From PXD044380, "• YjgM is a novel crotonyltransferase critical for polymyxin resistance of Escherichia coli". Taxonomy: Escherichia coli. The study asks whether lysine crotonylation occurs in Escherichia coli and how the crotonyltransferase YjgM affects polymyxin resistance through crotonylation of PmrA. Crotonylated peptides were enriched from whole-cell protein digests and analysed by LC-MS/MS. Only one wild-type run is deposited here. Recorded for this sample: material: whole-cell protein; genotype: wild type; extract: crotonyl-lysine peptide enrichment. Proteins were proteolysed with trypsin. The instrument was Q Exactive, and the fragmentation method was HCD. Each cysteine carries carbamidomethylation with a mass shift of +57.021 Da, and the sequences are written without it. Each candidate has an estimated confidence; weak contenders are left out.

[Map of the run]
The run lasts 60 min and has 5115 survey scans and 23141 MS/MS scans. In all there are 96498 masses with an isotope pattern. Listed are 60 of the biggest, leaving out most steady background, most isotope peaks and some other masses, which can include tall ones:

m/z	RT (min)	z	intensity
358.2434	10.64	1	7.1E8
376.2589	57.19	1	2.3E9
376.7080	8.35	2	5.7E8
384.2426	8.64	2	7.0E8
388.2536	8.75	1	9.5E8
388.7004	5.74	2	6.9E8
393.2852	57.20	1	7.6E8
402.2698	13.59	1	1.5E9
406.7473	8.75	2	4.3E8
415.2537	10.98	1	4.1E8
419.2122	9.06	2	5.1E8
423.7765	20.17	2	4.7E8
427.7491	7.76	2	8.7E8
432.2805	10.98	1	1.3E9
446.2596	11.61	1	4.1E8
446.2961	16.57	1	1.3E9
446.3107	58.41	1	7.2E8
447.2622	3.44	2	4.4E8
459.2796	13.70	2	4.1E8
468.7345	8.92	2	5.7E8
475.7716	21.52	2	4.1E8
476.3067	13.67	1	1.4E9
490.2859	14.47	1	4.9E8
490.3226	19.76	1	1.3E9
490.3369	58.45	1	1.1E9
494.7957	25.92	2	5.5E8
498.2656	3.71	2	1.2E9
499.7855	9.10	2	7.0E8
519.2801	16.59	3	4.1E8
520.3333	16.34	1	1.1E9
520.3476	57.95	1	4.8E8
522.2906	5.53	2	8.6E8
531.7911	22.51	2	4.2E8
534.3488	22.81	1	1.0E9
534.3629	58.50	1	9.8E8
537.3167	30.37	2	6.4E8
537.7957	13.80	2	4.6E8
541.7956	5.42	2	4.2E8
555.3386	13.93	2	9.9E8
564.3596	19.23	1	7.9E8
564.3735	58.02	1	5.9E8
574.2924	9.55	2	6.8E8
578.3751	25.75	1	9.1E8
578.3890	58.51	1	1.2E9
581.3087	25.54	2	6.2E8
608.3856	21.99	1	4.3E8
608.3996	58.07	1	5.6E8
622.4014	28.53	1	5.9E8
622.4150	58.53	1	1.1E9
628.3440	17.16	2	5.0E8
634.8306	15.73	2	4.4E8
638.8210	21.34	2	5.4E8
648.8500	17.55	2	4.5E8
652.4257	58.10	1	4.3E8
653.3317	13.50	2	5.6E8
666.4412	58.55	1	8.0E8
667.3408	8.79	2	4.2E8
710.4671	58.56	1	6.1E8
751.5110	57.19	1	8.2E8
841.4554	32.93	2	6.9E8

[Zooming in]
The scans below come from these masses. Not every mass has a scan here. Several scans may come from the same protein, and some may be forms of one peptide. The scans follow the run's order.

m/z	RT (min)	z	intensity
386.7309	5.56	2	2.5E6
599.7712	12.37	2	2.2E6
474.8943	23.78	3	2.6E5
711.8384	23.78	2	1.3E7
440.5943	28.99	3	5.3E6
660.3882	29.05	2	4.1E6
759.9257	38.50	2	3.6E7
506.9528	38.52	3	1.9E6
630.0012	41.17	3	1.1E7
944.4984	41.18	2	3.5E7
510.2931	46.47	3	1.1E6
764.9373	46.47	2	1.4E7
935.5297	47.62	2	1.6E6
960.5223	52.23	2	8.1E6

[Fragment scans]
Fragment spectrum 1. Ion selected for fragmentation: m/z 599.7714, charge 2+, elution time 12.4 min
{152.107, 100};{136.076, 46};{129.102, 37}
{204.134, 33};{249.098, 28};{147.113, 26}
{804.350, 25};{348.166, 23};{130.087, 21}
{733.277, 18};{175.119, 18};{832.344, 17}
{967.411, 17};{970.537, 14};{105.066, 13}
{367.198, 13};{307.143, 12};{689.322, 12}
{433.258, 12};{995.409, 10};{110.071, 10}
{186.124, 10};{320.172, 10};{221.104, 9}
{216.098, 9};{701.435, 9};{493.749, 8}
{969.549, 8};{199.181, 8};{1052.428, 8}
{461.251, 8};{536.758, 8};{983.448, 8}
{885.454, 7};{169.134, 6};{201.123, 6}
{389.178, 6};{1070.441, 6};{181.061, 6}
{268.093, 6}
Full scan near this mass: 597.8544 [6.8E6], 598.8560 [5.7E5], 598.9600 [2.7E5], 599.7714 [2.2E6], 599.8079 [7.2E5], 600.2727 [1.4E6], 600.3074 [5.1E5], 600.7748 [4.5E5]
Proposed peptide: SQGLDDYICK
Estimated probability: 40%
Source protein: CTP synthase (pyrG, P0A7E7), if the peptide is right
Fragment annotation: 129.102 y1-H2O | 130.087 y1-NH3 | 136.076 Imm-Y | 147.113 y1 | 216.098 b2 | 307.143 y2 | 983.448 y8 | 1052.428 b9

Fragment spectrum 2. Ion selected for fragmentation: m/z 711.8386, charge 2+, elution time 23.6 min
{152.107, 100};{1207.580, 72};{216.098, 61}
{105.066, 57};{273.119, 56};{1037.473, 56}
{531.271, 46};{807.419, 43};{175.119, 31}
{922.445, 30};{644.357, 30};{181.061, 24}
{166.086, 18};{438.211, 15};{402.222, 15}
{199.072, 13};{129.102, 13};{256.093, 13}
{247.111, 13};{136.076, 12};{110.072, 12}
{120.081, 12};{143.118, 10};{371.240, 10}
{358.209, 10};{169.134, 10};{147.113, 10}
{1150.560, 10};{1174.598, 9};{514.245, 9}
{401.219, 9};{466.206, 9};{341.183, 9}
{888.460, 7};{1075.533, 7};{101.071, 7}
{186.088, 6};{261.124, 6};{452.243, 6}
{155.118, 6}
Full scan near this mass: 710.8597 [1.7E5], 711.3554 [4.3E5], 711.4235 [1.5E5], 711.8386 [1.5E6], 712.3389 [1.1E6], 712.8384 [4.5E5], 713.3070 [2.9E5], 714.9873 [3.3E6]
Proposed peptide: SQGLDDYICK[+68.0262]R
Estimated probability: 99%
Source protein: CTP synthase (pyrG, P0A7E7)
Fragment annotation: 101.071 Imm-Q | 136.076 Imm-Y | 175.119 y1 | 186.088 int(QG) | 199.072 b2-NH3 | 216.098 b2 | 256.093 b3-NH3 | 273.119 b3 | 371.240 y2 | 514.245 y3-NH3 | 531.271 y3 | 644.357 y4 | 807.419 y5 | 922.445 y6 | 1037.473 y7 | 1150.560 y8 | 1207.580 y9

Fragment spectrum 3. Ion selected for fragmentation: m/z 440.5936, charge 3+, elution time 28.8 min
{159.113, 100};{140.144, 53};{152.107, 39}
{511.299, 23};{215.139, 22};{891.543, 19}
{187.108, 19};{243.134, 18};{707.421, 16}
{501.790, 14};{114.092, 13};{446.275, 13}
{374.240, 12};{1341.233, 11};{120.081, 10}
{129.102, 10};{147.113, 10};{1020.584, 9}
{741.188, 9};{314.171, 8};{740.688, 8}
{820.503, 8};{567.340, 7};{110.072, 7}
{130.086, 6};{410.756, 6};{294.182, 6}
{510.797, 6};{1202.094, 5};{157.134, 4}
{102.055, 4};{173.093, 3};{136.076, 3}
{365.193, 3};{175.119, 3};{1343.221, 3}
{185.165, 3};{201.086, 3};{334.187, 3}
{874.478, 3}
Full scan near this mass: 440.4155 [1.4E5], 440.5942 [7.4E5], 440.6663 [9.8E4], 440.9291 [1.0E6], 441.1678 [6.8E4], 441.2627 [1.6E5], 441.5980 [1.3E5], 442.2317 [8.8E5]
Proposed peptide: SVIEALK[+68.0262]HGGLK
Estimated probability: 99%
Source protein: CTP synthase (pyrG, P0A7E7)
Fragment annotation: 102.055 Imm-E | 110.072 Imm-H | 129.102 y1-H2O | 130.086 y1-NH3 | 147.113 y1 | 159.113 y3^2+ | 173.093 int(EA-CO) | 187.108 b2 | 201.086 int(EA) | 215.139 int(IE-CO) | 243.134 int(IE) | 314.171 int(IEA) | 334.187 int(K[+68.0262]H) | 365.193 int(HGGL) | 374.240 y4 | 410.756 y7^2+ | 446.275 y8^2+ | 501.790 y9-H2O^2+ | 510.797 y9^2+ | 511.299 y5 | 567.340 y10^2+ | 707.421 y6 | 820.503 y7 | 891.543 y8 | 1020.584 y9

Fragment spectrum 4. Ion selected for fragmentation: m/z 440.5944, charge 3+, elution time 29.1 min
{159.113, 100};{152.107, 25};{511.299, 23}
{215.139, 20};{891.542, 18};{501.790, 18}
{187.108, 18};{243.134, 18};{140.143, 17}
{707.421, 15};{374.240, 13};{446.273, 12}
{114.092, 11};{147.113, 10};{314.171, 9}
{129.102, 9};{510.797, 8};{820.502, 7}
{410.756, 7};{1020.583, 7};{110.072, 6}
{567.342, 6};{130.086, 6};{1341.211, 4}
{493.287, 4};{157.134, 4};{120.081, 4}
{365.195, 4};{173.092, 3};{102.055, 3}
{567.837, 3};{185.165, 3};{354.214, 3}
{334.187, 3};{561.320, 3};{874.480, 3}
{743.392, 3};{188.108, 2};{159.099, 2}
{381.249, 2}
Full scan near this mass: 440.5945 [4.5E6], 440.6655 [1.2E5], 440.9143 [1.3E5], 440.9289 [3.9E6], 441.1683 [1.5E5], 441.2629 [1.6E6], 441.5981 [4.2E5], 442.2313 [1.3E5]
The same precursor as scan 3 and at about the same time. Recurring here: that scan's y6, y7, y7^2+, y8, y8^2+, y9, y9^2+ and y10^2+.
Proposed peptide: SVIEALK[+68.0262]HGGLK
Estimated probability: 99%
Source protein: CTP synthase (pyrG, P0A7E7)
Fragment annotation: 102.055 Imm-E | 110.072 Imm-H | 129.102 y1-H2O | 130.086 y1-NH3 | 147.113 y1 | 159.113 y3^2+ | 187.108 b2 | 215.139 int(IE-CO) | 243.134 int(IE) | 314.171 int(IEA) | 334.187 int(K[+68.0262]H) | 354.214 y6^2+ | 365.195 int(HGGL) | 374.240 y4 | 381.249 int(ALK[+68.0262]) | 410.756 y7^2+ | 446.273 y8^2+ | 501.790 y9-H2O^2+ | 510.797 y9^2+ | 511.299 y5 | 567.342 y10^2+ | 707.421 y6 | 820.502 y7 | 891.542 y8 | 1020.583 y9

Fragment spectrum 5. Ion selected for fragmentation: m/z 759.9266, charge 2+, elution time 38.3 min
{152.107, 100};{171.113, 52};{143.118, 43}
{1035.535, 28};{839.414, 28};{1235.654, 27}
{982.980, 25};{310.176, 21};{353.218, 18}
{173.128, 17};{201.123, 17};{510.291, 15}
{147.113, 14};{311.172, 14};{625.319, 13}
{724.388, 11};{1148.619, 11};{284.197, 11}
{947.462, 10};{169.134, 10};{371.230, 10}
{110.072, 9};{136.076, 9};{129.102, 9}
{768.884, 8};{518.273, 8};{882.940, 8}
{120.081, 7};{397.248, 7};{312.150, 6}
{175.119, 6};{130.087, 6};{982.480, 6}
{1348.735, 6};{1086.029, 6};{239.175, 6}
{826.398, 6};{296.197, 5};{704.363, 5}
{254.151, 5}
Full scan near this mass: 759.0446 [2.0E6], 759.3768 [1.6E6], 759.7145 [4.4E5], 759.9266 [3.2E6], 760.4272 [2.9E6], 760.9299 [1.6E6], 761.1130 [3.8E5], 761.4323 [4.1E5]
Proposed peptide: AVISLK[+68.0262]DVDSIYK
Estimated probability: 99%
Source protein: CTP synthase (pyrG, P0A7E7)
Fragment annotation: 129.102 y1-H2O | 130.087 y1-NH3 | 136.076 Imm-Y | 143.118 a2 | 147.113 y1 | 171.113 b2 | 173.128 int(IS-CO) | 201.123 int(IS) | 284.197 b3 | 310.176 y2 | 353.218 b4-H2O | 371.230 b4 | 397.248 int(SLK[+68.0262]) | 510.291 y4 | 518.273 y8^2+ | 625.319 y5 | 724.388 y6 | 839.414 y7 | 1035.535 y8 | 1148.619 y9 | 1235.654 y10 | 1348.735 y11

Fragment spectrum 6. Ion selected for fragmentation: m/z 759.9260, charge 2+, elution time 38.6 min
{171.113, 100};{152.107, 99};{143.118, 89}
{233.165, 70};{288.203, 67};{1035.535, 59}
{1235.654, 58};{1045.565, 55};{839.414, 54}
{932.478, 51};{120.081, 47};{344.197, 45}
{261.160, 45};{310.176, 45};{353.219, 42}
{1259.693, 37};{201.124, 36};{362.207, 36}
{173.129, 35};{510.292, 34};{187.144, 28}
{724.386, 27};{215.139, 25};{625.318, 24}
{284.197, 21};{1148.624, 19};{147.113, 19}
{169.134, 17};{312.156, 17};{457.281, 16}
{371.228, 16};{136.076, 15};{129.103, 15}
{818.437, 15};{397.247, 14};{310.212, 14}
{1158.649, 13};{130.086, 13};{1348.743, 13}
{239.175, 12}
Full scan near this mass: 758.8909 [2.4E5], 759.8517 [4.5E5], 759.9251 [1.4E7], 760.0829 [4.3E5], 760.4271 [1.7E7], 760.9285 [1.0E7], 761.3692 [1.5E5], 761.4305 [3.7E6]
The same precursor as scan 5 and at about the same time. The peaks in common include scan 5's y4, y5, y6, y7, y8, y9, y10 and y11.
Proposed peptide: AVISLK[+68.0262]DVDSIYK
Estimated probability: 99%
Source protein: CTP synthase (pyrG, P0A7E7)
Fragment annotation: 129.103 y1-H2O | 130.086 y1-NH3 | 136.076 Imm-Y | 143.118 a2 | 147.113 y1 | 171.113 b2 | 173.129 int(IS-CO) | 201.124 int(IS) | 284.197 b3 | 310.176 y2 | 310.212 int(LK[+68.0262]) | 312.156 int(K[+68.0262]D) | 353.219 b4-H2O | 371.228 b4 | 397.247 int(SLK[+68.0262]) | 510.292 y4 | 625.318 y5 | 724.386 y6 | 839.414 y7 | 1035.535 y8 | 1148.624 y9 | 1235.654 y10 | 1348.743 y11

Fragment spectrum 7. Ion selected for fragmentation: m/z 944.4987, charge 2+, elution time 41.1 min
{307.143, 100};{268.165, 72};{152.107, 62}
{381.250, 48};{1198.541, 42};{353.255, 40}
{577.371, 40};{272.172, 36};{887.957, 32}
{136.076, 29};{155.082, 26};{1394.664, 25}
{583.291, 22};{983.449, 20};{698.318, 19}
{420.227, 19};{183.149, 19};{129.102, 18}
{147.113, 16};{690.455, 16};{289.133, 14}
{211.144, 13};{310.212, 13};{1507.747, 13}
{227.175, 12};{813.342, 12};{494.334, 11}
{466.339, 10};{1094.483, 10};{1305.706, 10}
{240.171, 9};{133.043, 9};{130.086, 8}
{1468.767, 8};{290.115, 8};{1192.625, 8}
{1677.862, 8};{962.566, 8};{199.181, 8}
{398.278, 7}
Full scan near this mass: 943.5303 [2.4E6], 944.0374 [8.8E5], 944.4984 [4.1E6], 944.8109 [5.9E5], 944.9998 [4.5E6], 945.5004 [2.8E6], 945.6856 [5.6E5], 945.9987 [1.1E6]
Proposed peptide: IPGLLK[+68.0262]SQGLDDYICK
Estimated probability: 99%
Source protein: CTP synthase (pyrG, P0A7E7)
Fragment annotation: 129.102 y1-H2O | 130.086 y1-NH3 | 133.043 Imm-C(cam) | 136.076 Imm-Y | 147.113 y1 | 155.082 int(PG) | 183.149 a2 | 199.181 int(LL-CO) | 211.144 b2 | 227.175 int(LL) | 240.171 a3 | 268.165 b3 | 289.133 y2-H2O | 290.115 y2-NH3 | 307.143 y2 | 310.212 int(LK[+68.0262]) | 353.255 a4 | 381.250 b4 | 420.227 y3 | 466.339 a5 | 494.334 b5 | 577.371 int(PGLLK[+68.0262]) | 583.291 y4 | 690.455 b6 | 698.318 y5 | 813.342 y6 | 887.957 y15^2+ | 962.566 b9 | 983.449 y8 | 1094.483 y9-NH3 | 1198.541 y10 | 1305.706 b12 | 1394.664 y11 | 1468.767 b13 | 1507.747 y12 | 1677.862 y14

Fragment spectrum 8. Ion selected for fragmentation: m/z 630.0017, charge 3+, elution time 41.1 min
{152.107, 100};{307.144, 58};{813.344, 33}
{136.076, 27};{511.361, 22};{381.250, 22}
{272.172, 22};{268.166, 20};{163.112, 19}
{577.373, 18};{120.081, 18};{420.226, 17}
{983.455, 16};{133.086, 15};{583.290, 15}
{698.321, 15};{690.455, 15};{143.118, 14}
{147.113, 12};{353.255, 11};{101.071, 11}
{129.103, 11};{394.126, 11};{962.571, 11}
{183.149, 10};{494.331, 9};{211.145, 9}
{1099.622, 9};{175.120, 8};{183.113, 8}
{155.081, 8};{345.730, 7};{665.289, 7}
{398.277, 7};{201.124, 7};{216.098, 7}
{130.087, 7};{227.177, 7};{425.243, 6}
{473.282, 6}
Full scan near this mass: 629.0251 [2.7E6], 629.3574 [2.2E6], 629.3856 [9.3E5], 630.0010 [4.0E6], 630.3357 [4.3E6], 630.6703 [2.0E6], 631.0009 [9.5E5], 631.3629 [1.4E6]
The same neutral mass as scan 7, at another charge and at about the same time. Shared peaks include that scan's b9, y1, y2, y3, y4, y5, y6 and y8.
Proposed peptide: IPGLLK[+68.0262]SQGLDDYICK
Estimated probability: 99%
Source protein: CTP synthase (pyrG, P0A7E7)
Fragment annotation: 101.071 Imm-Q | 129.103 y1-H2O | 130.087 y1-NH3 | 136.076 Imm-Y | 147.113 y1 | 155.081 int(PG) | 183.149 a2 | 211.145 b2 | 216.098 int(SQ) | 227.177 int(LL) | 268.166 b3 | 307.144 y2 | 345.730 b6^2+ | 353.255 a4 | 381.250 b4 | 394.126 int(DDY) | 420.226 y3 | 473.282 b9-NH3^2+ | 494.331 b5 | 577.373 int(PGLLK[+68.0262]) | 583.290 y4 | 690.455 b6 | 698.321 y5 | 813.344 y6 | 962.571 b9 | 983.455 y8

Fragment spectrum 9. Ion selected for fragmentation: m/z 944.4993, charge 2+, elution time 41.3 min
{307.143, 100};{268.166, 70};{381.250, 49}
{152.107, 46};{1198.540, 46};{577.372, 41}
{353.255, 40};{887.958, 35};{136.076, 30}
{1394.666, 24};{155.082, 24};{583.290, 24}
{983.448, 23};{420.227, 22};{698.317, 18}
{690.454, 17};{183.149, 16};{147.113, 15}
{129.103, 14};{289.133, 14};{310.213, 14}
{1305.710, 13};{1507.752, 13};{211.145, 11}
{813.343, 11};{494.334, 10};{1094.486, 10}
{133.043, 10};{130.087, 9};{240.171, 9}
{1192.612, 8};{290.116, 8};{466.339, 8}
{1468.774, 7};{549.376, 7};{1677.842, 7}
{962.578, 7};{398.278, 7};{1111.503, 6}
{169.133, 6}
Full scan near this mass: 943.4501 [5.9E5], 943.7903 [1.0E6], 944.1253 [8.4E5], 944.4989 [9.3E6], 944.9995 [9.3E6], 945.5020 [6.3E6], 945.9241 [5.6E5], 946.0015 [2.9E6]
Same neutral mass as scan 8, in a different charge state and at about the same time. Shared peaks include that scan's b9, y1, y2, y3, y4, y5, y6 and y8.
Proposed peptide: IPGLLK[+68.0262]SQGLDDYICK
Estimated probability: 99%
Source protein: CTP synthase (pyrG, P0A7E7)
Fragment annotation: 129.103 y1-H2O | 130.087 y1-NH3 | 133.043 Imm-C(cam) | 136.076 Imm-Y | 147.113 y1 | 155.082 int(PG) | 183.149 a2 | 211.145 b2 | 240.171 a3 | 268.166 b3 | 289.133 y2-H2O | 290.116 y2-NH3 | 307.143 y2 | 310.213 int(LK[+68.0262]) | 353.255 a4 | 381.250 b4 | 420.227 y3 | 466.339 a5 | 494.334 b5 | 577.372 int(PGLLK[+68.0262]) | 583.290 y4 | 690.454 b6 | 698.317 y5 | 813.343 y6 | 887.958 y15^2+ | 962.578 b9 | 983.448 y8 | 1094.486 y9-NH3 | 1111.503 y9 | 1198.540 y10 | 1305.710 b12 | 1394.666 y11 | 1468.774 b13 | 1507.752 y12 | 1677.842 y14

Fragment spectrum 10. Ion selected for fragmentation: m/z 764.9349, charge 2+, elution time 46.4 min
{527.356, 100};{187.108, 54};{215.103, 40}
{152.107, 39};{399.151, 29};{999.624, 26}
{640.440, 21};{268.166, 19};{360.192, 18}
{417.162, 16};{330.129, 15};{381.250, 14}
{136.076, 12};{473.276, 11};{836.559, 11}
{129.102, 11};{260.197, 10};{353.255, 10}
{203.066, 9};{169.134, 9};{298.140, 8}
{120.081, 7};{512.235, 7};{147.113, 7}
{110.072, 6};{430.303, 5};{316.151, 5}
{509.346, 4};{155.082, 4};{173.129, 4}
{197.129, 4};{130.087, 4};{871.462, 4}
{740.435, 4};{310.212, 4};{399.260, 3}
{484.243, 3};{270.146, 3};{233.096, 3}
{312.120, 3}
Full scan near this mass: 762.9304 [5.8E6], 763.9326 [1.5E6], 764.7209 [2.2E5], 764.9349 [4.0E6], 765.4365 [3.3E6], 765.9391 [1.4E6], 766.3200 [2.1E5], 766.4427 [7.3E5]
Proposed peptide: DVDSIYK[+68.0262]IPGLLK
Estimated probability: 99%
Source protein: CTP synthase (pyrG, P0A7E7)
Fragment annotation: 129.102 y1-H2O | 130.087 y1-NH3 | 136.076 Imm-Y | 147.113 y1 | 155.082 int(PG) | 187.108 a2 | 203.066 int(DS) | 215.103 b2 | 260.197 y2 | 268.166 int(IPG) | 298.140 int(DSI-H2O) | 310.212 int(K[+68.0262]I) | 312.120 b3-H2O | 316.151 int(DSI) | 330.129 b3 | 360.192 int(YK[+68.0262]) | 381.250 int(IPGL) | 399.151 b4-H2O | 417.162 b4 | 430.303 y4 | 473.276 int(IYK[+68.0262]) | 512.235 b5-H2O | 527.356 y5 | 640.440 y6 | 836.559 y7 | 999.624 y8

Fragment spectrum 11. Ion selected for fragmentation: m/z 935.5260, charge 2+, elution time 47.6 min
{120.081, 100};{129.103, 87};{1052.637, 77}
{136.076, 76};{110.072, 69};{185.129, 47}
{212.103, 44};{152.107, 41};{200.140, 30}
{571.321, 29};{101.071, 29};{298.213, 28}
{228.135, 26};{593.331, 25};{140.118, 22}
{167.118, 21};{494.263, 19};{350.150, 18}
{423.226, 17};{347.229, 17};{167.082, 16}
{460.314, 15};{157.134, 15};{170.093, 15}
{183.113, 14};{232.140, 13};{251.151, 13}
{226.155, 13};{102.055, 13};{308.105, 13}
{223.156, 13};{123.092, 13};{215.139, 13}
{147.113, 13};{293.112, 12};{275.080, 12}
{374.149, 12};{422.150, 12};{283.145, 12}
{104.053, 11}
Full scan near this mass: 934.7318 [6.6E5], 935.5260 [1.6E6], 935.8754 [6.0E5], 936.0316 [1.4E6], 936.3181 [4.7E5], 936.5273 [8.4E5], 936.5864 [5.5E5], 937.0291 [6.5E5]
Proposed peptide: IALFCNVPEK[+68.0262]AVISLK
Estimated probability: 90%
Source protein: CTP synthase (pyrG, P0A7E7)
Fragment annotation: 102.055 Imm-E | 120.081 Imm-F | 129.103 y1-H2O | 147.113 y1 | 157.134 a2 | 167.118 b2-H2O | 185.129 b2 | 298.213 b3 | 347.229 y3 | 374.149 int(CNV) | 422.150 int(FCN) | 423.226 int(PEK[+68.0262]) | 460.314 y4 | 494.263 int(PEK[+68.0262]A) | 593.331 int(PEK[+68.0262]AV) | 1052.637 y9

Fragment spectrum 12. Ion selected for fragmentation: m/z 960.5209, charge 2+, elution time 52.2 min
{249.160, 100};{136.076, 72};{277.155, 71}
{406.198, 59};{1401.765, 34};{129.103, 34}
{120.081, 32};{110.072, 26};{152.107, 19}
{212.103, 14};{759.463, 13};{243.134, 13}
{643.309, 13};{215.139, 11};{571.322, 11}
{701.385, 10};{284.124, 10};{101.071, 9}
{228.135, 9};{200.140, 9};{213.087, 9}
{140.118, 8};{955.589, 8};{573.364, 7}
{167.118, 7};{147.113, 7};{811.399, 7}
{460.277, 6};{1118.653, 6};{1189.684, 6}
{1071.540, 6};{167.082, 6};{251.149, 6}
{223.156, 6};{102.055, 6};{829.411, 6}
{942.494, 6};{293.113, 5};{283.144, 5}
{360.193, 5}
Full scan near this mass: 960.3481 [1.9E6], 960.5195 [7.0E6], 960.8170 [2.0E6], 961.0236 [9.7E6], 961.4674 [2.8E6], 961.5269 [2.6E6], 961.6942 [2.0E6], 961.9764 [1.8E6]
Proposed peptide: YIELPDAYK[+68.0262]SVIEALK
Estimated probability: 99%
Source protein: CTP synthase (pyrG, P0A7E7)
Fragment annotation: 102.055 Imm-E | 129.103 y1-H2O | 136.076 Imm-Y | 147.113 y1 | 213.087 int(PD) | 215.139 int(IE-CO) | 243.134 int(IE) | 249.160 a2 | 277.155 b2 | 284.124 int(PDA) | 360.193 int(YK[+68.0262]) | 406.198 b3 | 460.277 y4 | 573.364 y5 | 643.309 int(PDAYK[+68.0262]) | 701.385 y12^2+ | 759.463 y7 | 955.589 y8 | 1118.653 y9 | 1189.684 y10 | 1401.765 y12

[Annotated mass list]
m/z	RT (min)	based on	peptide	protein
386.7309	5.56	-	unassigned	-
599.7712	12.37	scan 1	SQGLDDYICK (only a guess)	pyrG, if the peptide is right
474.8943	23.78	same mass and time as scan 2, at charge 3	SQGLDDYICK[+68.0262]R	pyrG
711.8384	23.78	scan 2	SQGLDDYICK[+68.0262]R	pyrG
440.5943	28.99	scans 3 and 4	SVIEALK[+68.0262]HGGLK	pyrG
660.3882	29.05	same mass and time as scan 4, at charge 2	SVIEALK[+68.0262]HGGLK	pyrG
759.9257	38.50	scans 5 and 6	AVISLK[+68.0262]DVDSIYK	pyrG
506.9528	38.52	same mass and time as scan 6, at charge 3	AVISLK[+68.0262]DVDSIYK	pyrG
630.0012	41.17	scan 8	IPGLLK[+68.0262]SQGLDDYICK	pyrG
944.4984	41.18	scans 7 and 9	IPGLLK[+68.0262]SQGLDDYICK	pyrG
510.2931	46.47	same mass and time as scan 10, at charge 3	DVDSIYK[+68.0262]IPGLLK	pyrG
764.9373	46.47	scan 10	DVDSIYK[+68.0262]IPGLLK	pyrG
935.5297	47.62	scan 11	IALFCNVPEK[+68.0262]AVISLK	pyrG
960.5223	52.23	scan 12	YIELPDAYK[+68.0262]SVIEALK	pyrG

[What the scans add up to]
- Scans 2, 3, 4, 5, 6, 7, 8, 9, 10, 11 and 12: 7 peptides of CTP synthase (pyrG, P0A7E7). These scans cover residues 224-263 and 298-318 of its 545 residues. Scan 1 may belong here too.